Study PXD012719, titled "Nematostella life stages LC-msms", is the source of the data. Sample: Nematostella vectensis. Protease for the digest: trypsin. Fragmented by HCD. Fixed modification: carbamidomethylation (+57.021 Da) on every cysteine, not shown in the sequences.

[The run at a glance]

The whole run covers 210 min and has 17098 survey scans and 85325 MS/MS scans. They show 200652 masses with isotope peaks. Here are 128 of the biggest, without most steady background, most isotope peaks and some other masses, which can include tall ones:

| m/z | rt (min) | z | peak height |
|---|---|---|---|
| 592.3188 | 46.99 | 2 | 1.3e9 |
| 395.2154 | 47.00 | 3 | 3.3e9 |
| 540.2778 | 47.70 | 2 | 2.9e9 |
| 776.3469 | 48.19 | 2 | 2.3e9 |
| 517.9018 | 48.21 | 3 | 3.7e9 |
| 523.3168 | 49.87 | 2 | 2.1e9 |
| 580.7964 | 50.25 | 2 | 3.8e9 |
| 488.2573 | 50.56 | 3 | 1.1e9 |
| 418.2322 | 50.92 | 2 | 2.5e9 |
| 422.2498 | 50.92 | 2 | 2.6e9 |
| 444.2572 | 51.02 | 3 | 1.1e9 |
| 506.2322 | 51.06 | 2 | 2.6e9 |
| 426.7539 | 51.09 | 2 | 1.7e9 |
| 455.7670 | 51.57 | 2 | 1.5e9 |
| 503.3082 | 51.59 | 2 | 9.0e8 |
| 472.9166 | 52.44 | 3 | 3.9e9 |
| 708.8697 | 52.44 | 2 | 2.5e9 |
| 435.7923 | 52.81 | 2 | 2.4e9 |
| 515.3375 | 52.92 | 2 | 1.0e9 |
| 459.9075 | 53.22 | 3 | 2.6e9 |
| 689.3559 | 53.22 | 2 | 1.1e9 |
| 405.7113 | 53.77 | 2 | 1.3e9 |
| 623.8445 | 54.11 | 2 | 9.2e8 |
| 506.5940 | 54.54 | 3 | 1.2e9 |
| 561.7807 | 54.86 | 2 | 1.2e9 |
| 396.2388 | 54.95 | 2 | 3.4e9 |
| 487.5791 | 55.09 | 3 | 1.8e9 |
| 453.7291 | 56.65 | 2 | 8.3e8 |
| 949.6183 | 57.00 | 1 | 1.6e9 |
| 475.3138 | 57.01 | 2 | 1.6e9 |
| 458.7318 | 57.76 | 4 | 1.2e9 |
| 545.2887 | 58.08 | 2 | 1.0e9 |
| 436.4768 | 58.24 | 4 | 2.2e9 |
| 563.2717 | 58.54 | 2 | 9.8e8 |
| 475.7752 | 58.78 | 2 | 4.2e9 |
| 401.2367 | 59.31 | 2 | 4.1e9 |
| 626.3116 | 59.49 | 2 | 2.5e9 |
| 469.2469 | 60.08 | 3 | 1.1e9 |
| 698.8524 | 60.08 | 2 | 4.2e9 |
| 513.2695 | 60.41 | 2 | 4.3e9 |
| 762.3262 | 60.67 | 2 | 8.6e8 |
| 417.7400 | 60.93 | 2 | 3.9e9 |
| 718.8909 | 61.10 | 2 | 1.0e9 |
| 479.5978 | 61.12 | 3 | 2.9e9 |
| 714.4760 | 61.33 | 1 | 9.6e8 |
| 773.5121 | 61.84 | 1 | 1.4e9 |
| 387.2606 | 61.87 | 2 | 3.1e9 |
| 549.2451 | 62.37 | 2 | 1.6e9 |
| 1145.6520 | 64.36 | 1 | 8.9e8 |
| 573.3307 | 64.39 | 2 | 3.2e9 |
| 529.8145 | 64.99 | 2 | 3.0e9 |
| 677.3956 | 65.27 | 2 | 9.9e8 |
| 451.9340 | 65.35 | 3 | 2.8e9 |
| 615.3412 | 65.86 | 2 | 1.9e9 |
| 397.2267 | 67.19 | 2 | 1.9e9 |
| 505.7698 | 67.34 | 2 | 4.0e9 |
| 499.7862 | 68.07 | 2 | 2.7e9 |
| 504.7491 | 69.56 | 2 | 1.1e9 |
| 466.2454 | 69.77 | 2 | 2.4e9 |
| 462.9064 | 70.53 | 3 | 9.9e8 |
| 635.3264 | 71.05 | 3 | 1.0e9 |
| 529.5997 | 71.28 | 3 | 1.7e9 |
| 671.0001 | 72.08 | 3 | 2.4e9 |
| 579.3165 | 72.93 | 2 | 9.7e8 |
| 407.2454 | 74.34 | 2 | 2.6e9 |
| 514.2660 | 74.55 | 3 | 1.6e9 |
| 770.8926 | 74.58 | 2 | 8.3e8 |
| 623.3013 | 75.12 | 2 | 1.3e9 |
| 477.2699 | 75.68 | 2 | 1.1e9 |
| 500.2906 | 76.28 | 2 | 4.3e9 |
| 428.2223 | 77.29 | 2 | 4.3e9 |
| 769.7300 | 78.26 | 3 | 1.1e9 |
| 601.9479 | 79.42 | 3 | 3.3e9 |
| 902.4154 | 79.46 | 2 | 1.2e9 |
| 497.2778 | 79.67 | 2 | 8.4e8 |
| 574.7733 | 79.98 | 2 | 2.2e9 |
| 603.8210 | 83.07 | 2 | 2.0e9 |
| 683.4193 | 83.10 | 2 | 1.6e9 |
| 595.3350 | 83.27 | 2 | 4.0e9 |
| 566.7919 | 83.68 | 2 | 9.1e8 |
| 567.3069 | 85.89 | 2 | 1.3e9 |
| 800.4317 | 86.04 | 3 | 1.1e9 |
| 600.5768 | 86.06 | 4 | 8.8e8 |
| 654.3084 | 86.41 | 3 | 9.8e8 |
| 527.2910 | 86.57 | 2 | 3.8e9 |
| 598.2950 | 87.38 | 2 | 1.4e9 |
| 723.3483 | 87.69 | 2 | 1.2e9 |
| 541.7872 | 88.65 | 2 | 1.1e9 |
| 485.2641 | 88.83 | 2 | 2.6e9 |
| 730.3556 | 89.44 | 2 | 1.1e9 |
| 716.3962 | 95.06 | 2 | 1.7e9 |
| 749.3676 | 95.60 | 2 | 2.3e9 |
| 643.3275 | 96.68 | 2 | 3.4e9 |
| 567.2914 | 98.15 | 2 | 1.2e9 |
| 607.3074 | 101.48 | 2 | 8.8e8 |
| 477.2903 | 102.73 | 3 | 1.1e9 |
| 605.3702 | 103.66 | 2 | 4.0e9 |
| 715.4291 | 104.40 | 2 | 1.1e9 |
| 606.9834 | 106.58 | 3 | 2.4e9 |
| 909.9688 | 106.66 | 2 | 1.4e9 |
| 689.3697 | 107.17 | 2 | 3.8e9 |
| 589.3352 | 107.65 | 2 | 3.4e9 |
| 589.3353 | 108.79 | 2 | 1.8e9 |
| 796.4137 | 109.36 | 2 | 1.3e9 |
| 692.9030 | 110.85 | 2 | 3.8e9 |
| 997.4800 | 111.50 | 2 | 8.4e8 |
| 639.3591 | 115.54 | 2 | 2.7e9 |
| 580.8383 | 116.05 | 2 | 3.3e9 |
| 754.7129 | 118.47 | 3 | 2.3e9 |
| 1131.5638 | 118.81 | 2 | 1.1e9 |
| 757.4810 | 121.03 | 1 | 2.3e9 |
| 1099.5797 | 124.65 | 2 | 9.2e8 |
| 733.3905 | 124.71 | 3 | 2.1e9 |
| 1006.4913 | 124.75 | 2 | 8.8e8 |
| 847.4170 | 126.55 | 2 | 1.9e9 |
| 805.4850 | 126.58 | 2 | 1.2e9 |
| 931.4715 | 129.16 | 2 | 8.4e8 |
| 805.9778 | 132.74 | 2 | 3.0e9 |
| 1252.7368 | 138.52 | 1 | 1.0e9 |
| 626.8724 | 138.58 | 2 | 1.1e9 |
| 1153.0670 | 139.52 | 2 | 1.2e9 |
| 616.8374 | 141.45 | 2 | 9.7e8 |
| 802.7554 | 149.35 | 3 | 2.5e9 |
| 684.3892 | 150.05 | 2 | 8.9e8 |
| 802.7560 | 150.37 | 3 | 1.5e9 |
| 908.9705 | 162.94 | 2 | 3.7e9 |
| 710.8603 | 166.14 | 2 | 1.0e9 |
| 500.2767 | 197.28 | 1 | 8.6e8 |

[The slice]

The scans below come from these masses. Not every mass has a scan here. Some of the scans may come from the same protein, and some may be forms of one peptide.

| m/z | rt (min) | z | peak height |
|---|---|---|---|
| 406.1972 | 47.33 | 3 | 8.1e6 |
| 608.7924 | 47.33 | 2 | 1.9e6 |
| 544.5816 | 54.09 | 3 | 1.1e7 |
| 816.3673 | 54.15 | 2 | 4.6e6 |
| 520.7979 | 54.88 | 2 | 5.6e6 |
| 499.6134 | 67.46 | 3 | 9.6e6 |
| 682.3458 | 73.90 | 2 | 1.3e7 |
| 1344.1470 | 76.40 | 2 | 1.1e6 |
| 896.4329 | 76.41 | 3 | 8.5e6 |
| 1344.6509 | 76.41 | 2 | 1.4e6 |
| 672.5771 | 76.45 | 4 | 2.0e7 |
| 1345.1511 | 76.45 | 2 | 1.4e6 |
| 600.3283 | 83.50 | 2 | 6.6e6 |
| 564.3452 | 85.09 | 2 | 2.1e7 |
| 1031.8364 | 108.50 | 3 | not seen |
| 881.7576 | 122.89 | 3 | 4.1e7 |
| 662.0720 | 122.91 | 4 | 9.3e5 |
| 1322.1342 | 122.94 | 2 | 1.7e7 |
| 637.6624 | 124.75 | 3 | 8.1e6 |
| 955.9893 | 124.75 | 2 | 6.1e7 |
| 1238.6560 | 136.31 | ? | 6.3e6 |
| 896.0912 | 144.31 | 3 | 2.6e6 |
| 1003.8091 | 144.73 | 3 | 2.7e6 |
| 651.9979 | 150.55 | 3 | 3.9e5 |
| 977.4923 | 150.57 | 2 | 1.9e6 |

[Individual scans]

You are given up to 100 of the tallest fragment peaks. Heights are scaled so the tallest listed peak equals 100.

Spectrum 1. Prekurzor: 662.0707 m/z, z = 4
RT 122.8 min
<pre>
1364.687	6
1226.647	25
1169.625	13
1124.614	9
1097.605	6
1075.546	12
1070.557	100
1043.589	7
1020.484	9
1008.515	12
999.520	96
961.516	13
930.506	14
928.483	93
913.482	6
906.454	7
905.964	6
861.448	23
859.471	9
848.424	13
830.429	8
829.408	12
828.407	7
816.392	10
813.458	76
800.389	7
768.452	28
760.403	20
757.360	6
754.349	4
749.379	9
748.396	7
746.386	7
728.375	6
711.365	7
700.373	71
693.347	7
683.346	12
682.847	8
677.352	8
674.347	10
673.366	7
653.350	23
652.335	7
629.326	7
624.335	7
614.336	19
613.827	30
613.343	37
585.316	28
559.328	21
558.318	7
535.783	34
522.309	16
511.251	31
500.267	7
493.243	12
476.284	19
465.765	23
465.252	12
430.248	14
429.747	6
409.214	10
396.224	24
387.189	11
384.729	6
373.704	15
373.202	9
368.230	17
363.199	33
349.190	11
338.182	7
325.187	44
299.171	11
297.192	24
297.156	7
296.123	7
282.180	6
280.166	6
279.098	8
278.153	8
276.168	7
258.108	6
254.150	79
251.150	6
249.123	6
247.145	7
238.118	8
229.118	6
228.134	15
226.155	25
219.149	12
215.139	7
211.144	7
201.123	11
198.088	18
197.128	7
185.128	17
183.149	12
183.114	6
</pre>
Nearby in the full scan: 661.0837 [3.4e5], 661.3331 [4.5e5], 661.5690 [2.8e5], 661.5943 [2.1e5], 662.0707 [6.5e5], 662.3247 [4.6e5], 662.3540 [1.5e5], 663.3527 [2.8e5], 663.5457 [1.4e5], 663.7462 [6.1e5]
Assignment: AINPESGFFGVCPGTTFTSNPIAMK isolated at M+2
Reliability: 0.90
Not ruled out: none close
Protein: phosphoenolpyruvate carboxykinase (GTP) (NEMVEDRAFT_v1g166166, A7S416)
Peak annotations: b2 at 185.128 | y2 at 278.153 | y5++ at 280.166 | b3 at 299.171 | y3 at 349.190 | a4 at 368.230 | b4 at 396.224 | y5 at 559.328 | y6 at 673.366 | y13++ at 682.847 | y13++ isotope at 683.346 | y14-NH3++ at 754.349 | y7 at 760.403 | b8 at 816.392 | y8 at 861.448 | y9 at 1008.515 | b10 at 1020.484 | y13 at 1364.687

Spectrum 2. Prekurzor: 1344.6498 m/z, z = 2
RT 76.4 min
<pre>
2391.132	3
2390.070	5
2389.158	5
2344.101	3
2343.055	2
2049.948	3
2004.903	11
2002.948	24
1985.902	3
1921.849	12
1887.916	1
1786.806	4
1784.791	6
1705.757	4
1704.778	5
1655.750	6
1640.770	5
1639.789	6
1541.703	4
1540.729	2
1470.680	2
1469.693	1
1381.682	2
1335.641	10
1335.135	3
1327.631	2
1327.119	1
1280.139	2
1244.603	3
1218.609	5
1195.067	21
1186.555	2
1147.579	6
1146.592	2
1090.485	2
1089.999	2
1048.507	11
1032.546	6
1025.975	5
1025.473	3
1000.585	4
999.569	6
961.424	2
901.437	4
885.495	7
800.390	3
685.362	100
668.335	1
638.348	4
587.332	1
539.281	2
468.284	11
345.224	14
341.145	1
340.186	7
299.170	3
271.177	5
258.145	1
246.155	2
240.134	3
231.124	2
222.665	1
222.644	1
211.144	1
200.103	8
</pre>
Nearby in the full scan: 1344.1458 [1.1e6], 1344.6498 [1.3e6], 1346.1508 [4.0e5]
Assignment: GAAVPLEKHENCYAVFTDPQDVAR isolated at M+1
Reliability: 0.99
Not ruled out: none close
Protein: phosphoenolpyruvate carboxykinase (GTP) (NEMVEDRAFT_v1g166166, A7S416)
Peak annotations: b3 at 200.103 | internal PL at 211.144 | internal EK-H2O at 240.134 | y2 at 246.155 | internal EK at 258.145 | a4 at 271.177 | b4 at 299.170 | internal PLE at 340.186 | internal DPQ at 341.145 | y3 at 345.224 | internal PLEK at 468.284 | b7 at 638.348 | y6-NH3 at 668.335 | y6 at 685.362 | y7 at 800.390 | b9-H2O at 885.495 | y8 at 901.437 | y16++ at 961.424 | y17++ at 1025.473 | y17++ isotope at 1025.975 | b10 at 1032.546 | y9 at 1048.507 | y18++ at 1089.999 | b11 at 1146.592 | y10 at 1147.579 | y20-NH3++ at 1186.555 | y20++ at 1195.067 | y11 at 1218.609 | y21++ at 1244.603 | precursor-H2O++ at 1335.135 | precursor-NH3++ at 1335.641 | y12 at 1381.682 | b13 at 1469.693 | b14 at 1540.729 | y13 at 1541.703 | b15 at 1639.789 | y14 at 1655.750 | y15 at 1784.791 | b17 at 1887.916 | y16 at 1921.849 | b18-NH3 at 1985.902 | b18 at 2002.948 | y17 at 2049.948 | b21 at 2343.055

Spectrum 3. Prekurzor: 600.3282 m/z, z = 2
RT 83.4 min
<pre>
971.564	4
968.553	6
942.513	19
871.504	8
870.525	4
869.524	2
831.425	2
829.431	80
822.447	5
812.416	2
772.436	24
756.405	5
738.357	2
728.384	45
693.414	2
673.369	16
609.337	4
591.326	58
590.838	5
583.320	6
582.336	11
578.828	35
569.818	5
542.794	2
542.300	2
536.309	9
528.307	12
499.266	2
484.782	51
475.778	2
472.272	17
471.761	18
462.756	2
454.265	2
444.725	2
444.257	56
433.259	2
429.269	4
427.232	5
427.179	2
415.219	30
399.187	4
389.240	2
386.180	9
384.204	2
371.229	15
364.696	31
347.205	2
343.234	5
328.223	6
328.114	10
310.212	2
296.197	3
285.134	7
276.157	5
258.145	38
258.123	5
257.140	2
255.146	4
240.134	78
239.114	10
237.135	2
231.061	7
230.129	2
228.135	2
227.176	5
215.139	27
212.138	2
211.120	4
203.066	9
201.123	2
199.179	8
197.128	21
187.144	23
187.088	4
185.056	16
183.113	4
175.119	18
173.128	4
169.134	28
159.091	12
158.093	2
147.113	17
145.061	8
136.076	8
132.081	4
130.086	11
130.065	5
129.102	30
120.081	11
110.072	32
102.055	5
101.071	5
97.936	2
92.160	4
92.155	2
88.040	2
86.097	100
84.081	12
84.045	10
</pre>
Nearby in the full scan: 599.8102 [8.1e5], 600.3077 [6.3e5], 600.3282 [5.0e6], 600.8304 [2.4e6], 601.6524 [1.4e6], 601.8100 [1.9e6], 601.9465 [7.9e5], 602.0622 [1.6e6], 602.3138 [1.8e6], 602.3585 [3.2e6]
Assignment: (carb)-TLITHFPATR
Reliability: 0.90
Not ruled out: none close
Protein: phosphoenolpyruvate carboxykinase (GTP) (NEMVEDRAFT_v1g166166, A7S416)
Peak annotations: Imm-L/I at 86.097 | Imm-H at 110.072 | Imm-F at 120.081 | b1 at 145.061 | y1-NH3 at 158.093 | y1 at 175.119 | internal IT-CO at 187.144 | internal IT-H2O at 197.128 | internal LI-CO at 199.179 | internal TH-CO at 211.120 | internal IT at 215.139 | internal LI at 227.176 | internal TH at 239.114 | b2-H2O at 240.134 | internal HF-CO at 257.140 | b2 at 258.145 | internal HF at 285.134 | internal LIT-H2O at 310.212 | internal LIT at 328.223 | a3 at 343.234 | y3 at 347.205 | y6++ at 364.696 | b3 at 371.229 | internal THF at 386.180 | y7++ at 415.219 | b7++ at 427.232 | y4 at 444.257 | b4-H2O at 454.265 | y8++ at 471.761 | b4 at 472.272 | internal ITHF at 499.266 | y9++ at 528.307 | y5 at 591.326 | b5 at 609.337 | y6 at 728.384 | b6 at 756.405 | y7 at 829.431 | y8 at 942.513

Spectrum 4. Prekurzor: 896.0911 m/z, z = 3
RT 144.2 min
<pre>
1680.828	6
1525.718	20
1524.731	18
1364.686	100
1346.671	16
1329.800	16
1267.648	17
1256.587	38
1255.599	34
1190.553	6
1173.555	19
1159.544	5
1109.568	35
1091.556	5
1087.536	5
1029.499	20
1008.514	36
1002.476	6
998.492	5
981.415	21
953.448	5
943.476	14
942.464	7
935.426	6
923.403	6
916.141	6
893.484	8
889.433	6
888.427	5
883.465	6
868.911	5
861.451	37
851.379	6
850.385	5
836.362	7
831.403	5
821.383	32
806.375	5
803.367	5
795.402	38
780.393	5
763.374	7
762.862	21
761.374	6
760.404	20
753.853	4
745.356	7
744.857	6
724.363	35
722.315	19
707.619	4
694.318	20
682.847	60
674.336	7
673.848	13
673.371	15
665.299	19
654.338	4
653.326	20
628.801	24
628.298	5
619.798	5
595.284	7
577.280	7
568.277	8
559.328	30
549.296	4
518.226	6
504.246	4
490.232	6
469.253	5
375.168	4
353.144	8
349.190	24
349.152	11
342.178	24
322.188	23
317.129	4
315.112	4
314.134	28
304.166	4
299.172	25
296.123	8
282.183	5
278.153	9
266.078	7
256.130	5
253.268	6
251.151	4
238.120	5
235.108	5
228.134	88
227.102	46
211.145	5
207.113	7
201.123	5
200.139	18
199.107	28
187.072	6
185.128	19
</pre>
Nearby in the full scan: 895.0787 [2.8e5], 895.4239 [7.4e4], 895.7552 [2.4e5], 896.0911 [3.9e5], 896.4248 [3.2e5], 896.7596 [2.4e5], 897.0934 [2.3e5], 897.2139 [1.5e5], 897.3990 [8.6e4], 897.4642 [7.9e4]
Assignment: (carb)-AINPESGFFGVCPGTTFTSNPIAMK
Reliability: 0.80
Not ruled out: none close
Protein: phosphoenolpyruvate carboxykinase (GTP) (NEMVEDRAFT_v1g166166, A7S416), if the peptide is right
Peak annotations: internal IA at 185.128 | internal PE-CO at 199.107 | a2 at 200.139 | internal PI at 211.145 | internal PE at 227.102 | b2 at 228.134 | internal PGT-H2O at 238.120 | internal PGT at 256.130 | y2 at 278.153 | internal PIA at 282.183 | internal PES-H2O at 296.123 | internal FGV at 304.166 | internal PES at 314.134 | internal CPG at 315.112 | internal GVC at 317.129 | b3 at 342.178 | y3 at 349.190 | internal PGTTF at 504.246 | internal PESGF at 518.226 | y5 at 559.328 | b5 at 568.277 | y6 at 673.371 | y13-H2O++ at 673.848 | y13-NH3++ at 674.336 | y13++ at 682.847 | b7-H2O at 694.318 | y14-H2O++ at 753.853 | y7 at 760.404 | y14++ at 762.862 | y8 at 861.451 | y9 at 1008.514 | y10-H2O at 1091.556 | y10 at 1109.568 | y12 at 1267.648 | y13-H2O at 1346.671 | y13 at 1364.686 | y14 at 1524.731 | y16 at 1680.828

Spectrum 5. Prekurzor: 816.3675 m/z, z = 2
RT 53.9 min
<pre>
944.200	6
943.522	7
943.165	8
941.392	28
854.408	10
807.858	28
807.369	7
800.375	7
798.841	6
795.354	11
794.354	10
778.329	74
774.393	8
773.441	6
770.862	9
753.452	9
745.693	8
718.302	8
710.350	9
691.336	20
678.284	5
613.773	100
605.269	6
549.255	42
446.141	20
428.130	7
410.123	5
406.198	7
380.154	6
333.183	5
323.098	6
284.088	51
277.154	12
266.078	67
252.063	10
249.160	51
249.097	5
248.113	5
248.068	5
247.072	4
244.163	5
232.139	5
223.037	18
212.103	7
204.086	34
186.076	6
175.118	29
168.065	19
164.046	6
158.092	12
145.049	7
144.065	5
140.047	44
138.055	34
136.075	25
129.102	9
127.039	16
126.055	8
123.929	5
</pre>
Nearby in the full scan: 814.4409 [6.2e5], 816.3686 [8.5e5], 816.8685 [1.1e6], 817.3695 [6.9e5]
Assignment: LYEERYPGCMTGR
Reliability: 0.99
Not ruled out: none close
Protein: phosphoenolpyruvate carboxykinase (GTP) (NEMVEDRAFT_v1g166166, A7S416)
Peak annotations: Imm-Y at 136.075 | y1-NH3 at 158.092 | y1 at 175.118 | y2 at 232.139 | a2 at 249.160 | b2 at 277.154 | y3 at 333.183 | b3 at 406.198 | y9++ at 549.255 | y10-NH3++ at 605.269 | y10++ at 613.773 | y11++ at 678.284 | b5 at 691.336 | y7 at 778.329 | precursor-H2O++ at 807.369 | precursor-NH3++ at 807.858 | b6 at 854.408 | y8 at 941.392

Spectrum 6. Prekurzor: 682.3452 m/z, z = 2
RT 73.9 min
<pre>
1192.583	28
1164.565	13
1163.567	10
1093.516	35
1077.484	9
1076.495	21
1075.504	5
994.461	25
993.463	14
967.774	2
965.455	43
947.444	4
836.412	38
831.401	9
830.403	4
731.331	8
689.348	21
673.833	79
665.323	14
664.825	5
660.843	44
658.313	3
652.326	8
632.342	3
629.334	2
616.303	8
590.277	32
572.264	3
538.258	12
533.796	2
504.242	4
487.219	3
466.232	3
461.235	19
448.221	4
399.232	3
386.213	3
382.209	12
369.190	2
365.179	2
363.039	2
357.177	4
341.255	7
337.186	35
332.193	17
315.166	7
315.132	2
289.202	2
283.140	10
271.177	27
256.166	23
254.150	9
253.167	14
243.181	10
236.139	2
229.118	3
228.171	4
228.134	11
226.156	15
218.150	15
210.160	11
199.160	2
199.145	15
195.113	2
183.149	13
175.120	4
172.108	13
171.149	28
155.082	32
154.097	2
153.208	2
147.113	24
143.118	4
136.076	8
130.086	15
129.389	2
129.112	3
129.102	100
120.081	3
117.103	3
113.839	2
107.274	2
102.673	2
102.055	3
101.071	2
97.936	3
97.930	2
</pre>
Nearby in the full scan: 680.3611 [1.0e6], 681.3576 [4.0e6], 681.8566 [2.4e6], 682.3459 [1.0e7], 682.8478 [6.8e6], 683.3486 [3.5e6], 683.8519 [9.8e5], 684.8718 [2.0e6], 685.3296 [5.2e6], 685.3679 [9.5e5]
Assignment: (carb)-KVQEFVEENAK
Reliability: 0.80
Not ruled out: K(carb)VQEFVEENAK (prob. 0.10)
The doubt is over which residue is modified.
Protein: phosphoenolpyruvate carboxykinase (GTP) (NEMVEDRAFT_v1g166166, A7S416)
Peak annotations (top candidate): Imm-Q at 101.071 | Imm-E at 102.055 | Imm-F at 120.081 | y1-H2O at 129.102 | y1-NH3 at 130.086 | y1 at 147.113 | b1 at 172.108 | y2 at 218.150 | internal VQ at 228.134 | internal VE at 229.118 | a2 at 243.181 | b2-H2O at 253.167 | b2-NH3 at 254.150 | b2 at 271.177 | internal ENA at 315.132 | y3-NH3 at 315.166 | y3 at 332.193 | internal VQE at 357.177 | b3-NH3 at 382.209 | b3 at 399.232 | y4 at 461.235 | internal VQEF at 504.242 | y9-H2O++ at 538.258 | y5-H2O at 572.264 | y5 at 590.277 | b5-NH3 at 658.313 | precursor-NH3++ at 673.833 | y6 at 689.348 | y7 at 836.412 | y8-H2O at 947.444 | y8 at 965.455 | y9-H2O at 1075.504 | y9-NH3 at 1076.495 | y9 at 1093.516 | y10 at 1192.583

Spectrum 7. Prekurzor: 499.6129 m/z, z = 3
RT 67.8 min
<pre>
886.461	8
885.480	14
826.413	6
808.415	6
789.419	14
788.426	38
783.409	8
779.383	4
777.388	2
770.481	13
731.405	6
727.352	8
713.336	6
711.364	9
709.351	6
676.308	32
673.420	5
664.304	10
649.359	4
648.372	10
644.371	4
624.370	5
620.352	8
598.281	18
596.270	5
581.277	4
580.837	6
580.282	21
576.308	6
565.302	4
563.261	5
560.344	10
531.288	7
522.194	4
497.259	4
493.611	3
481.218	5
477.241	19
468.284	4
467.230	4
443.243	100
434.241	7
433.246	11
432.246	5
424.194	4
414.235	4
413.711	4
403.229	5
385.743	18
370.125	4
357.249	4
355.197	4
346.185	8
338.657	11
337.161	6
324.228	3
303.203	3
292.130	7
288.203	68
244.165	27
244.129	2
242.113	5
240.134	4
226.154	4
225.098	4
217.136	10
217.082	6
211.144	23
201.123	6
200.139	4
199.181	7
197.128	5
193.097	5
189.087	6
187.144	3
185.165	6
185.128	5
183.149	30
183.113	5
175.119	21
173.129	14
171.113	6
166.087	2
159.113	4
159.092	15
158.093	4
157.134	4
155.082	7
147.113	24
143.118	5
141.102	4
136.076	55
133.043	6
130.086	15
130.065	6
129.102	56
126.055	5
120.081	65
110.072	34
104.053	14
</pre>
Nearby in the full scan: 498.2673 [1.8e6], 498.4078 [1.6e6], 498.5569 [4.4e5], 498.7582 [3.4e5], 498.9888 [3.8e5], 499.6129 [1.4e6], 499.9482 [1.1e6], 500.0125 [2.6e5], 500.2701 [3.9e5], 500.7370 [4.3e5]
Assignment: (carb)-GVHSVGFPLKEGVK
Reliability: 0.75
Not ruled out: none close
Protein: phosphoenolpyruvate carboxykinase (GTP) (NEMVEDRAFT_v1g166166, A7S416), if the peptide is right
Peak annotations: Imm-H at 110.072 | Imm-F at 120.081 | y1-H2O at 129.102 | y1-NH3 at 130.086 | y1 at 147.113 | internal SVG at 244.129 | y3 at 303.203 | b3 at 337.161 | y7++ at 385.743 | y4-H2O at 414.235 | b4 at 424.194 | y4 at 432.246 | y12+++ at 433.246 | internal PLKE at 468.284 | precursor-H2O+++ at 493.611 | y5 at 560.344 | b6 at 580.282 | y11++ at 580.837 | internal PLKEGV at 624.370 | y12++ at 649.359 | y6 at 673.420 | b7 at 727.352 | y7 at 770.481

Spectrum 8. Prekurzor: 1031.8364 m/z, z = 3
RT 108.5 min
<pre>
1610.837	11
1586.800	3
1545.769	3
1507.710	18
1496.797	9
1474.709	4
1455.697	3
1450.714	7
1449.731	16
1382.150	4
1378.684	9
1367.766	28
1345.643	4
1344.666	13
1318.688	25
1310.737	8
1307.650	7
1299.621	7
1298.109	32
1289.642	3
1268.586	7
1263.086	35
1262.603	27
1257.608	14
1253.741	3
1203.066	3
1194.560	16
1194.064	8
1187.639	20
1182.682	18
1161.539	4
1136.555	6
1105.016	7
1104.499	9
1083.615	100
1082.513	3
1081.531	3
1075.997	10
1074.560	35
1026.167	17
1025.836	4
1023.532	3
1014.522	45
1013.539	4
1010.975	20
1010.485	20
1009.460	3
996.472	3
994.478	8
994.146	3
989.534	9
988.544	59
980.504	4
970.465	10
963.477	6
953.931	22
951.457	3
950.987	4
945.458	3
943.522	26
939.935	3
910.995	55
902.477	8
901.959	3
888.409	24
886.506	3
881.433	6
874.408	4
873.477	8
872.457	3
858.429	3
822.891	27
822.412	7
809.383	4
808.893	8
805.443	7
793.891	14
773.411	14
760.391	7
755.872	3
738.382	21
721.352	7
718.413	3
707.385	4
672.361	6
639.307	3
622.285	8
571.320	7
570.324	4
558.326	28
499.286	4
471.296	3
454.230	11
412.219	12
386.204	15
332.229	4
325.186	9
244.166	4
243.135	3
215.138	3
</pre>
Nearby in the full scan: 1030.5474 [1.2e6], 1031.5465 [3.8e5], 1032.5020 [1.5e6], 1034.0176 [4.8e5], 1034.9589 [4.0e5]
Assignment: IASNIAHDEGWLAEHMMIMGLTNPEGKK
Reliability: 0.99
Not ruled out: none close
Protein: phosphoenolpyruvate carboxykinase (GTP) (NEMVEDRAFT_v1g166166, A7S416)
Peak annotations: internal LT at 215.138 | a3 at 244.166 | y3 at 332.229 | b4 at 386.204 | internal PEGK at 412.219 | a5 at 471.296 | b5 at 499.286 | y5 at 558.326 | b6 at 570.324 | y6 at 672.361 | b7 at 707.385 | y7 at 773.411 | y14++ at 793.891 | b8 at 822.412 | b15++ at 822.891 | y15++ at 858.429 | y8 at 886.506 | b16++ at 888.409 | y9 at 943.522 | b9 at 951.457 | b17++ at 953.931 | y26+++ at 970.465 | y27+++ at 994.146 | y27+++ isotope at 994.478 | b18++ at 1010.485 | precursor-H2O+++ at 1025.836 | precursor-NH3+++ at 1026.167 | y10 at 1074.560 | b19++ at 1075.997 | b20++ at 1104.499 | y20++ at 1136.555 | y11 at 1187.639 | y21++ at 1194.064 | b11 at 1194.560 | b22-NH3++ at 1203.066 | y22++ at 1262.603 | b23++ at 1268.586 | b12-H2O at 1289.642 | y23++ at 1298.109 | b12 at 1307.650 | y12 at 1318.688 | y24-H2O++ at 1345.643 | b13 at 1378.684 | y13 at 1449.731 | b14 at 1507.710 | y14 at 1586.800

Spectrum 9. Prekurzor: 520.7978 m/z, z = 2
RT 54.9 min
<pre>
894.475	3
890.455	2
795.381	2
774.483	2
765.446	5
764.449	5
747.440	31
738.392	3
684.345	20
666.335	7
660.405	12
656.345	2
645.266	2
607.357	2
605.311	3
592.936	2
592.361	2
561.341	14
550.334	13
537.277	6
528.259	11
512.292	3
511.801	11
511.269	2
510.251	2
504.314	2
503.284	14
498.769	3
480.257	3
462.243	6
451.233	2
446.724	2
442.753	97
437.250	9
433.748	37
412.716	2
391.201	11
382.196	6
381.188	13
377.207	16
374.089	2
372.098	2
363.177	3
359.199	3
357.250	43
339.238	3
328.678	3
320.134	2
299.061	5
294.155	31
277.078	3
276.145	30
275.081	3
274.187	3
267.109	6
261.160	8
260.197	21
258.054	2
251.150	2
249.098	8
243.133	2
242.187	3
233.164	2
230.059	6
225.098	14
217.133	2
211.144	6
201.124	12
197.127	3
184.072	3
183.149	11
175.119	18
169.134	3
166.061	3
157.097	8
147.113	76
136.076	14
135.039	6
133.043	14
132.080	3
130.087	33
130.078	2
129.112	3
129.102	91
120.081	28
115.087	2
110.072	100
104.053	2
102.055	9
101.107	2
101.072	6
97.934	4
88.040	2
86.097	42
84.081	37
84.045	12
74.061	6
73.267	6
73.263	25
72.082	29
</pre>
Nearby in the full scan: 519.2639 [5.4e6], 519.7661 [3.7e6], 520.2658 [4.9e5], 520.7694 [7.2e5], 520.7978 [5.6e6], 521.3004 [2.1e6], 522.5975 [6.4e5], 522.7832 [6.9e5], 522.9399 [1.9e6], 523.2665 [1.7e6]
Assignment: GVHSVGFPLK
Reliability: 0.99
Not ruled out: none close
Protein: phosphoenolpyruvate carboxykinase (GTP) (NEMVEDRAFT_v1g166166, A7S416)
Peak annotations: Imm-V at 72.082 | Imm-K-NH3 at 84.081 | Imm-L/I at 86.097 | Imm-K at 101.107 | Imm-H at 110.072 | Imm-F at 120.081 | a2 at 129.102 | y1-NH3 at 130.087 | y1 at 147.113 | b2 at 157.097 | internal PL-CO at 183.149 | internal PL at 211.144 | internal HS at 225.098 | y2-H2O at 242.187 | y2 at 260.197 | b3-H2O at 276.145 | b3 at 294.155 | y3-H2O at 339.238 | y3 at 357.250 | b4-H2O at 363.177 | b4 at 381.188 | b8-H2O++ at 382.196 | b8++ at 391.201 | y8-H2O++ at 433.748 | y8++ at 442.753 | b5-H2O at 462.243 | b5 at 480.257 | y4 at 504.314 | b6 at 537.277 | y5 at 561.341 | y6 at 660.405 | b7-H2O at 666.335 | b7 at 684.345 | y7 at 747.440 | b9 at 894.475

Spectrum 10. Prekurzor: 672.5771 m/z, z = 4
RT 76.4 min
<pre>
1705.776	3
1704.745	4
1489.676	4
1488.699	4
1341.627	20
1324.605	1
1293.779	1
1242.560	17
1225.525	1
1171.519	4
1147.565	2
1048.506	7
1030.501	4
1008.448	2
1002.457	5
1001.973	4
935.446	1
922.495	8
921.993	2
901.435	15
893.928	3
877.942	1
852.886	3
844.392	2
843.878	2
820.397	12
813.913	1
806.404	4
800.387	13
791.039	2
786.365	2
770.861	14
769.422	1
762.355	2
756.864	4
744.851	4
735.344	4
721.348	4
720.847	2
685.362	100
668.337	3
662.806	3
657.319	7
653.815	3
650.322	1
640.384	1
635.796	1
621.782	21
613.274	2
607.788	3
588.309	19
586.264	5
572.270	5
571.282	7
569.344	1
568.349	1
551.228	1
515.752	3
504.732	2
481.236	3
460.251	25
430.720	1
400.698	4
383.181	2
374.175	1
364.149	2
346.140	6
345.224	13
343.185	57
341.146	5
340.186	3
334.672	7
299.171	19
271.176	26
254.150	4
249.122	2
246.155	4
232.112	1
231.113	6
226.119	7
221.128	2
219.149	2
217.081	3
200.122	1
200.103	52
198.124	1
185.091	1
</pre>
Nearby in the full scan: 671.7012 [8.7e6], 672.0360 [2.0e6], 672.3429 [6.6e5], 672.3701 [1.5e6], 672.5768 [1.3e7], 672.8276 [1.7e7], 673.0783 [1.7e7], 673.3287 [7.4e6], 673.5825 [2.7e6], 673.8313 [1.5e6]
Assignment: GAAVPLEKHENCYAVFTDPQDVAR
Reliability: 0.99
Not ruled out: none close
Protein: phosphoenolpyruvate carboxykinase (GTP) (NEMVEDRAFT_v1g166166, A7S416)
Peak annotations: internal PQ-CO at 198.124 | b3 at 200.103 | internal TD at 217.081 | internal FT-CO at 221.128 | internal PQ at 226.119 | internal FT-H2O at 231.113 | y2 at 246.155 | internal FT at 249.122 | a4 at 271.176 | b4 at 299.171 | y6-NH3++ at 334.672 | internal PLE at 340.186 | internal DPQ at 341.146 | y6++ at 343.185 | y3 at 345.224 | internal FTD-H2O at 346.140 | internal FTD at 364.149 | y7++ at 400.698 | y4 at 460.251 | y9-H2O++ at 515.752 | y5-NH3 at 571.282 | y5 at 588.309 | b12++ at 653.815 | y6-NH3 at 668.337 | y6 at 685.362 | b13++ at 735.344 | b14-NH3++ at 762.355 | b14++ at 770.861 | y7 at 800.387 | b15++ at 820.397 | b16++ at 893.928 | y8 at 901.435 | b17-H2O++ at 935.446 | b18++ at 1001.973 | y9-H2O at 1030.501 | y9 at 1048.506 | y10 at 1147.565

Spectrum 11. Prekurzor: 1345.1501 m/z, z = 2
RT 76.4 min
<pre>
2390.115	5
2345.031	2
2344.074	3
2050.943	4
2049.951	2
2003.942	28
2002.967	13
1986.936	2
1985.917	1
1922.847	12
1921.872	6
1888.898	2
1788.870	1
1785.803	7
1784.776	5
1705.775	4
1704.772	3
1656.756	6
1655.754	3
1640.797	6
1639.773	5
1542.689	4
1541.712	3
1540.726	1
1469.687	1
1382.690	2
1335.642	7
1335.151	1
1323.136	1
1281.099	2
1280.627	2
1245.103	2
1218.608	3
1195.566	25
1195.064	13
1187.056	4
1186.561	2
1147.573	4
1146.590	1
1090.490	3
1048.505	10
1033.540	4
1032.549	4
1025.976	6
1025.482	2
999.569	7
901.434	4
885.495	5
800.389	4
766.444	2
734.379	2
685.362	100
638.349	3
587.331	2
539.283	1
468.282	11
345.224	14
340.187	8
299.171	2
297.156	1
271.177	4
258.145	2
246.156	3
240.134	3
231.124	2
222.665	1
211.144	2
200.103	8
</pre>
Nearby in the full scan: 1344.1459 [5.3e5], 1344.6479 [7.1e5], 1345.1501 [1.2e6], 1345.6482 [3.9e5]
Assignment: GAAVPLEKHENCYAVFTDPQDVAR isolated at M+2
Reliability: 0.98
Not ruled out: none close
Protein: phosphoenolpyruvate carboxykinase (GTP) (NEMVEDRAFT_v1g166166, A7S416)
Peak annotations: b3 at 200.103 | internal PL at 211.144 | internal EK-H2O at 240.134 | y2 at 246.156 | internal EK at 258.145 | a4 at 271.177 | b4 at 299.171 | internal PLE at 340.187 | y3 at 345.224 | internal PLEK at 468.282 | b7 at 638.349 | y6 at 685.362 | internal PLEKHE at 734.379 | b8 at 766.444 | y7 at 800.389 | b9-H2O at 885.495 | y8 at 901.434 | y17++ at 1025.482 | y17++ isotope at 1025.976 | b10 at 1032.549 | y9 at 1048.505 | b11 at 1146.590 | y10 at 1147.573 | y20-NH3++ at 1186.561 | y20-NH3++ isotope at 1187.056 | y20++ at 1195.064 | y20++ isotope at 1195.566 | y11 at 1218.608 | precursor-H2O++ at 1335.151 | precursor-NH3++ at 1335.642 | b13 at 1469.687 | b14 at 1540.726 | y13 at 1541.712 | b15 at 1639.773 | y14 at 1655.754 | y14 isotope at 1656.756 | y15 at 1784.776 | y16 at 1921.872 | b18-NH3 at 1985.917 | b18-NH3 isotope at 1986.936 | y17 at 2049.951 | y17 isotope at 2050.943

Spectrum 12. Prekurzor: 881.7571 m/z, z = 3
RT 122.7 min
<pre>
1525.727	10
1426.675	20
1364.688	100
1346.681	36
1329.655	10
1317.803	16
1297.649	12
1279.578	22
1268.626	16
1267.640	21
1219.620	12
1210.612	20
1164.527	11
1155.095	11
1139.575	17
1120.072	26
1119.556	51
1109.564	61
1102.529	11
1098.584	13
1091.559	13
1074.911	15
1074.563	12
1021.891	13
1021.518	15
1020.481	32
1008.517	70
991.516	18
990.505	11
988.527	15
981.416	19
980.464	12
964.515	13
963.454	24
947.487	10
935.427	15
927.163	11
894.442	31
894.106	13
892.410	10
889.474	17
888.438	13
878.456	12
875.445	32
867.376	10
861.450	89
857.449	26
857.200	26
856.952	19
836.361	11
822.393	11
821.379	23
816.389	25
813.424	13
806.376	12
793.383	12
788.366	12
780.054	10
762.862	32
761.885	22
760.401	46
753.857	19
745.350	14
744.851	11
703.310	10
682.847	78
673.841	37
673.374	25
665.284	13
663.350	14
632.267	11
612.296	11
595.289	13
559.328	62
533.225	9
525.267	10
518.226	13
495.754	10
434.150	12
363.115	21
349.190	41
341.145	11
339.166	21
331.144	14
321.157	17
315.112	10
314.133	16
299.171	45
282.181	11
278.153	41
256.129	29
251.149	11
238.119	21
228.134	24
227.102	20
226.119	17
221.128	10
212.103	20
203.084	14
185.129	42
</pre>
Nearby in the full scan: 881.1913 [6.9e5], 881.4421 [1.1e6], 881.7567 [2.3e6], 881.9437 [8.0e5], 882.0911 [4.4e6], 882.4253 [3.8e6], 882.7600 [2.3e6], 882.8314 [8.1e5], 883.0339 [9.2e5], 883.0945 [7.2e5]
Assignment: AINPESGFFGVCPGTTFTSNPIAMK
Reliability: 0.99
Not ruled out: none close
Protein: phosphoenolpyruvate carboxykinase (GTP) (NEMVEDRAFT_v1g166166, A7S416)
Peak annotations: b2 at 185.129 | internal AM at 203.084 | internal NP at 212.103 | internal PE at 227.102 | internal IN at 228.134 | internal PGT-H2O at 238.119 | internal PGT at 256.129 | y2 at 278.153 | internal PIA at 282.181 | b3 at 299.171 | internal PES at 314.133 | internal CPG at 315.112 | internal NPE at 341.145 | y3 at 349.190 | y9-H2O++ at 495.754 | internal PESGF at 518.226 | b5 at 525.267 | y5 at 559.328 | b6 at 612.296 | y6 at 673.374 | y13-H2O++ at 673.841 | y13++ at 682.847 | y14-H2O++ at 753.857 | y7 at 760.401 | y14++ at 762.862 | b8 at 816.389 | y8 at 861.450 | b9 at 963.454 | y9-H2O at 990.505 | y9 at 1008.517 | b10 at 1020.481 | y10-H2O at 1091.559 | b11-NH3 at 1102.529 | y10 at 1109.564 | b11 at 1119.556 | y22-NH3++ at 1164.527 | y11 at 1210.612 | y12 at 1267.640 | b12 at 1279.578 | y13-H2O at 1346.681 | y13 at 1364.688

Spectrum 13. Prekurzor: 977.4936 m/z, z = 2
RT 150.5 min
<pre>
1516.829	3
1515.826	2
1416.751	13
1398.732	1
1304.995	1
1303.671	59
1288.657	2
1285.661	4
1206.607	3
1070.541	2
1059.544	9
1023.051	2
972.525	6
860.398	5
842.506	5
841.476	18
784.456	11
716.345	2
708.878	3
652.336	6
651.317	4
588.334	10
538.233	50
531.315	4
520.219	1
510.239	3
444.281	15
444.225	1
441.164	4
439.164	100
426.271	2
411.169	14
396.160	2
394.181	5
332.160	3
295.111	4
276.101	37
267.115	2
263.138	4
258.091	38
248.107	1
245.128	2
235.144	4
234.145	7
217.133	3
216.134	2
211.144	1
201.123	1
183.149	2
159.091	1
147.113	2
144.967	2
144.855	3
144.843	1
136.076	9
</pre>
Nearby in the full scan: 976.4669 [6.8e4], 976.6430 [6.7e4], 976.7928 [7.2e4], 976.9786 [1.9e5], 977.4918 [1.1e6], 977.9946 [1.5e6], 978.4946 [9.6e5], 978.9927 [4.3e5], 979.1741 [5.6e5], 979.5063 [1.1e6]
Assignment: (carb)-TMYVLPFSMGPVGSPISK
Reliability: 0.90
Not ruled out: none close
Protein: phosphoenolpyruvate carboxykinase (GTP) (NEMVEDRAFT_v1g166166, A7S416)
Peak annotations: Imm-Y at 136.076 | y1 at 147.113 | internal LP-CO at 183.149 | internal IS at 201.123 | internal LP at 211.144 | y2-H2O at 216.134 | internal PF-CO at 217.133 | y2 at 234.145 | internal YV-CO at 235.144 | internal PF at 245.128 | a2 at 248.107 | b2-H2O at 258.091 | internal YV at 263.138 | internal MY-CO at 267.115 | b2 at 276.101 | internal MY at 295.111 | internal PFS at 332.160 | internal MYV at 394.181 | a3 at 411.169 | y4-H2O at 426.271 | b3 at 439.164 | y4 at 444.281 | a4 at 510.239 | b4-H2O at 520.219 | y5 at 531.315 | b4 at 538.233 | y6 at 588.334 | b5 at 651.317 | y13++ at 652.336 | y14++ at 708.878 | y8 at 784.456 | y9 at 841.476 | y10 at 972.525 | y11 at 1059.544 | y12 at 1206.607 | y13-H2O at 1285.661 | y13 at 1303.671 | y14-H2O at 1398.732 | y14 at 1416.751 | y15 at 1515.826 | y15 isotope at 1516.829

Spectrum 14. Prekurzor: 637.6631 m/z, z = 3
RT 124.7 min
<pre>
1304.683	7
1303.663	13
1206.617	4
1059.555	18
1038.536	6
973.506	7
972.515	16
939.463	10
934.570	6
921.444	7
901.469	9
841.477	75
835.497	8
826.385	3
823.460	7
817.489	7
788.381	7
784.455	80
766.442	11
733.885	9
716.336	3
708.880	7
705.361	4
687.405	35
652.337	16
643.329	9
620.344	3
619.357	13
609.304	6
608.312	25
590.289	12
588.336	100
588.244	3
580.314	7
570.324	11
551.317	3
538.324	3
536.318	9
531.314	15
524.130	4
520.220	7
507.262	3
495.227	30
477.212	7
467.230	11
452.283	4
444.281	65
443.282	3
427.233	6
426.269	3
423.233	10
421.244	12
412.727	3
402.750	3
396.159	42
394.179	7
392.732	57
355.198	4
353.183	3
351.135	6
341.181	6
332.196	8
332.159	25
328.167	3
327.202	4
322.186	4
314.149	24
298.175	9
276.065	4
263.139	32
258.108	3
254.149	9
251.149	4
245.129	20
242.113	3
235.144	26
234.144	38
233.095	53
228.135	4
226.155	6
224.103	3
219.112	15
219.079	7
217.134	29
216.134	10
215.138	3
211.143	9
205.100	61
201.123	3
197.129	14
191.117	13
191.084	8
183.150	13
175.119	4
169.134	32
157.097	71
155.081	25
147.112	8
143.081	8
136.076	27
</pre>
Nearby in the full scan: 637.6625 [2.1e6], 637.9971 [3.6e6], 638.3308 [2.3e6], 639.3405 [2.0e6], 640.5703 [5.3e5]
Relative to scan 13, this peptide measures about 43.01 Da lighter. Shared peaks include that scan's y8, y9, y10, y11, y12, y13, y13++ and y14++. Shifted by that mass: scan 13's b2 to 233.095, b3 to 396.159, b4 to 495.227, b5 to 608.312.
Assignment: TMYVLPFSMGPVGSPISK
Reliability: 0.99
Not ruled out: none close
Protein: phosphoenolpyruvate carboxykinase (GTP) (NEMVEDRAFT_v1g166166, A7S416)
Peak annotations: Imm-Y at 136.076 | y1 at 147.112 | internal GP at 155.081 | internal VG at 157.097 | internal PV-CO at 169.134 | internal LP-CO at 183.150 | internal SM-CO at 191.084 | internal PV at 197.129 | internal IS at 201.123 | a2 at 205.100 | internal LP at 211.143 | y2-H2O at 216.134 | internal PF-CO at 217.134 | internal SM at 219.079 | internal GSP-H2O at 224.103 | b2 at 233.095 | y2 at 234.144 | internal YV-CO at 235.144 | internal GSP at 242.113 | internal PF at 245.129 | internal GPV at 254.149 | internal YV at 263.139 | internal SPI at 298.175 | internal PFS-H2O at 314.149 | internal PFS at 332.159 | internal PVGS at 341.181 | internal GSPI at 355.198 | y8++ at 392.732 | internal MYV at 394.179 | b3 at 396.159 | y9-NH3++ at 412.727 | y9++ at 421.244 | y4-H2O at 426.269 | y4 at 444.281 | a4 at 467.230 | b4-H2O at 477.212 | b4 at 495.227 | internal MYVL at 507.262 | internal PFSMG at 520.220 | y5 at 531.314 | internal PVGSPI at 551.317 | y6-H2O at 570.324 | a5 at 580.314 | y6 at 588.336 | b5 at 608.312 | y13-H2O++ at 643.329 | y13++ at 652.337 | y7 at 687.405 | b6 at 705.361 | y14++ at 708.880 | y8-H2O at 766.442 | y8 at 784.455 | y9-H2O at 823.460 | y9 at 841.477 | b8-H2O at 921.444 | b8 at 939.463 | y10 at 972.515 | y11 at 1059.555 | y12 at 1206.617 | y13 at 1303.663

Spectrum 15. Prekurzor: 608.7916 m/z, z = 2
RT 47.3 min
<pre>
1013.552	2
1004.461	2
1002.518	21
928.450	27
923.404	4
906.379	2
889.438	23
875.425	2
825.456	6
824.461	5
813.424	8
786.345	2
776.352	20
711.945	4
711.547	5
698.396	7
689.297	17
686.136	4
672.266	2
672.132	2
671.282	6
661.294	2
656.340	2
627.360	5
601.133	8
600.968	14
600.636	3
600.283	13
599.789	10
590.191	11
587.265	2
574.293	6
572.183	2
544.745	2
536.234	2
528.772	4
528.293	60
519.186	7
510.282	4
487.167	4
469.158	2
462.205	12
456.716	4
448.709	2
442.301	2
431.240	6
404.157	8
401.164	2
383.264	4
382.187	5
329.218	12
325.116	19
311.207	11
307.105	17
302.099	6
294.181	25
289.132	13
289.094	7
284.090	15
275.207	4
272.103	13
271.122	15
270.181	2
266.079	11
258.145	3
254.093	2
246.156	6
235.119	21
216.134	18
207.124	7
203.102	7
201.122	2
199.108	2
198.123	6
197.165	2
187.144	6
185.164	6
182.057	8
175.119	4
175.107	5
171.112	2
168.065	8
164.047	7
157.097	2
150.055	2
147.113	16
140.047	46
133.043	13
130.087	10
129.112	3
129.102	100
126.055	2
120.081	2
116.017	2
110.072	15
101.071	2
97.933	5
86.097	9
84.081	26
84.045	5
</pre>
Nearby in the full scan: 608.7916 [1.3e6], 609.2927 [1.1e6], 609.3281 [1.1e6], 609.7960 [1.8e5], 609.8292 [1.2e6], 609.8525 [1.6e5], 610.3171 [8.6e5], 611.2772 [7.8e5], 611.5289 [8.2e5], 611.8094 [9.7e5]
Assignment: CKDDAVPHFK
Reliability: 0.99
Not ruled out: none close
Protein: phosphoenolpyruvate carboxykinase (GTP) (NEMVEDRAFT_v1g166166, A7S416)
Peak annotations: Imm-K-NH3 at 84.081 | Imm-H at 110.072 | Imm-F at 120.081 | y1-H2O at 129.102 | y1-NH3 at 130.087 | a1 at 133.043 | y1 at 147.113 | b2-H2O at 271.122 | b2-NH3 at 272.103 | b2 at 289.132 | y2 at 294.181 | internal DDA at 302.099 | internal PHF at 382.187 | internal DDAV at 401.164 | b3 at 404.157 | y3 at 431.240 | b8++ at 462.205 | y4-H2O at 510.282 | b4 at 519.186 | y4 at 528.293 | y9++ at 528.772 | precursor-H2O++ at 599.789 | precursor-NH3++ at 600.283 | y5 at 627.360 | a6 at 661.294 | b6-H2O at 671.282 | b6-NH3 at 672.266 | b6 at 689.297 | y6 at 698.396 | b7 at 786.345 | y7 at 813.424 | b8-NH3 at 906.379 | b8 at 923.404 | y8 at 928.450

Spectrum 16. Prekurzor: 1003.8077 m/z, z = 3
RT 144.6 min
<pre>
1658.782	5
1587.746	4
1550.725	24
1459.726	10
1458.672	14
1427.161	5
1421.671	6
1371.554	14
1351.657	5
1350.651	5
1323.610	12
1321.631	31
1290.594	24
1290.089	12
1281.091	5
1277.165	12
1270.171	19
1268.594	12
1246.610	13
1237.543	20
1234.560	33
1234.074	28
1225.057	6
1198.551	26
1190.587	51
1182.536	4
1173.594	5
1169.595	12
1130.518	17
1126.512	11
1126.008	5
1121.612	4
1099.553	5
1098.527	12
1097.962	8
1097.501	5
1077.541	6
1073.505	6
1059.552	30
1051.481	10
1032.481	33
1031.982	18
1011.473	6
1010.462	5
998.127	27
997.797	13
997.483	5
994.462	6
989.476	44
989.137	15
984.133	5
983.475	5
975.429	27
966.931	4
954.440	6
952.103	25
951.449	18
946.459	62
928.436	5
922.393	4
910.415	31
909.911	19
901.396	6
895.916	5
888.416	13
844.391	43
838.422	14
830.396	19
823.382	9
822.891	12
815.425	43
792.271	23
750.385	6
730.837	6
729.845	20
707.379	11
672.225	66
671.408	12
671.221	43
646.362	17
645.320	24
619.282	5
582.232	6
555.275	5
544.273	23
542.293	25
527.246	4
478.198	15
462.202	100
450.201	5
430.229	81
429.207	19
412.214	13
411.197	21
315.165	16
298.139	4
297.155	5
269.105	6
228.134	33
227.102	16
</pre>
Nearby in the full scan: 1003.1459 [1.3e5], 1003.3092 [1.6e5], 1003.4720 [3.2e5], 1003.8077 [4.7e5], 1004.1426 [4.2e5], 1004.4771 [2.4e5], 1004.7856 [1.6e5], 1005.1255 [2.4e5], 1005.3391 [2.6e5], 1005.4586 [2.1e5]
Assignment: IASNIAHDEGWLAE(co2)HMMIMGLTNPEGK
Reliability: 0.15
Not ruled out: IASNIAHDE(co2)GWLAEHMMIMGLTNPEGK (prob. 0.15)
The doubt is over which residue is modified.
Protein: phosphoenolpyruvate carboxykinase (GTP) (NEMVEDRAFT_v1g166166, A7S416), if the peptide is right
Peak annotations (top candidate): y3-H2O at 315.165 | y4-H2O at 412.214 | y4 at 430.229 | y5-NH3 at 527.246 | y5 at 544.273 | y6 at 645.320 | b7 at 707.379 | y13++ at 729.845 | y8 at 815.425 | b16-H2O++ at 901.396 | b16++ at 910.415 | y9 at 946.459 | b9 at 951.449 | b17-H2O++ at 966.931 | precursor-H2O+++ at 997.797 | precursor-NH3+++ at 998.127 | b18++ at 1032.481 | y10 at 1059.552 | b20++ at 1126.512 | y11 at 1190.587 | b22-NH3++ at 1225.057 | b23++ at 1290.594 | y12 at 1321.631 | y13 at 1458.672

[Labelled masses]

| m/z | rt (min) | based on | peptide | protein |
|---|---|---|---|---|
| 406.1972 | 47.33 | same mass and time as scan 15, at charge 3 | CKDDAVPHFK | phosphoenolpyruvate carboxykinase (GTP) (A7S416) |
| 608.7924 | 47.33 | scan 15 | CKDDAVPHFK | phosphoenolpyruvate carboxykinase (GTP) (A7S416) |
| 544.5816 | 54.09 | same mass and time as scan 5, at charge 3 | LYEERYPGCMTGR | phosphoenolpyruvate carboxykinase (GTP) (A7S416) |
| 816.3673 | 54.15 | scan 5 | LYEERYPGCMTGR | phosphoenolpyruvate carboxykinase (GTP) (A7S416) |
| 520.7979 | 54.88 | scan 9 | GVHSVGFPLK | phosphoenolpyruvate carboxykinase (GTP) (A7S416) |
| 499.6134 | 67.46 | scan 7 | (carb)-GVHSVGFPLKEGVK (uncertain) | phosphoenolpyruvate carboxykinase (GTP) (A7S416), if the peptide is right |
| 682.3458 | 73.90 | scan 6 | (carb)-KVQEFVEENAK (site uncertain) | phosphoenolpyruvate carboxykinase (GTP) (A7S416) |
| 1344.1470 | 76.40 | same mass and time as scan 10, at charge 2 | GAAVPLEKHENCYAVFTDPQDVAR | phosphoenolpyruvate carboxykinase (GTP) (A7S416) |
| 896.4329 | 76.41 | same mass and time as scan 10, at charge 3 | GAAVPLEKHENCYAVFTDPQDVAR | phosphoenolpyruvate carboxykinase (GTP) (A7S416) |
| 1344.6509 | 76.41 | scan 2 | GAAVPLEKHENCYAVFTDPQDVAR isolated at M+1 | phosphoenolpyruvate carboxykinase (GTP) (A7S416) |
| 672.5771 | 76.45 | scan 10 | GAAVPLEKHENCYAVFTDPQDVAR | phosphoenolpyruvate carboxykinase (GTP) (A7S416) |
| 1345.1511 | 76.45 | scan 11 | GAAVPLEKHENCYAVFTDPQDVAR isolated at M+2 | phosphoenolpyruvate carboxykinase (GTP) (A7S416) |
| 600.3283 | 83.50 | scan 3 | (carb)-TLITHFPATR | phosphoenolpyruvate carboxykinase (GTP) (A7S416) |
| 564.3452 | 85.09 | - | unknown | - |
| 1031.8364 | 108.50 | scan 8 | IASNIAHDEGWLAEHMMIMGLTNPEGKK | phosphoenolpyruvate carboxykinase (GTP) (A7S416) |
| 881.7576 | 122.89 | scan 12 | AINPESGFFGVCPGTTFTSNPIAMK | phosphoenolpyruvate carboxykinase (GTP) (A7S416) |
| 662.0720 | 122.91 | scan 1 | AINPESGFFGVCPGTTFTSNPIAMK isolated at M+2 | phosphoenolpyruvate carboxykinase (GTP) (A7S416) |
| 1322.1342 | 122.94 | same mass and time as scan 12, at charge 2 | AINPESGFFGVCPGTTFTSNPIAMK | phosphoenolpyruvate carboxykinase (GTP) (A7S416) |
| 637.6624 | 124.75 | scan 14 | TMYVLPFSMGPVGSPISK | phosphoenolpyruvate carboxykinase (GTP) (A7S416) |
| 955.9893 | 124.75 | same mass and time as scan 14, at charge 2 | TMYVLPFSMGPVGSPISK | phosphoenolpyruvate carboxykinase (GTP) (A7S416) |
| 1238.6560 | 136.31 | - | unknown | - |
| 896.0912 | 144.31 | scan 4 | (carb)-AINPESGFFGVCPGTTFTSNPIAMK (uncertain) | phosphoenolpyruvate carboxykinase (GTP) (A7S416), if the peptide is right |
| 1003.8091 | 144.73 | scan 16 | IASNIAHDEGWLAE(co2)HMMIMGLTNPEGK (only a guess) | phosphoenolpyruvate carboxykinase (GTP) (A7S416), if the peptide is right |
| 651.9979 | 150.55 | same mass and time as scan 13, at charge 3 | (carb)-TMYVLPFSMGPVGSPISK | phosphoenolpyruvate carboxykinase (GTP) (A7S416) |
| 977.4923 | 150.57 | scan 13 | (carb)-TMYVLPFSMGPVGSPISK | phosphoenolpyruvate carboxykinase (GTP) (A7S416) |

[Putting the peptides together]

- Scans 1, 2, 3, 5, 6, 8, 9, 10, 11, 12, 13, 14 and 15: 9 peptides of phosphoenolpyruvate carboxykinase (GTP) (NEMVEDRAFT_v1g166166, A7S416). These scans cover residues 17-27, 55-78, 89-98, 117-147, 184-193, 208-217, 241-268 and 316-340 of its 619 residues. Scans 4, 7 and 16 may belong here too.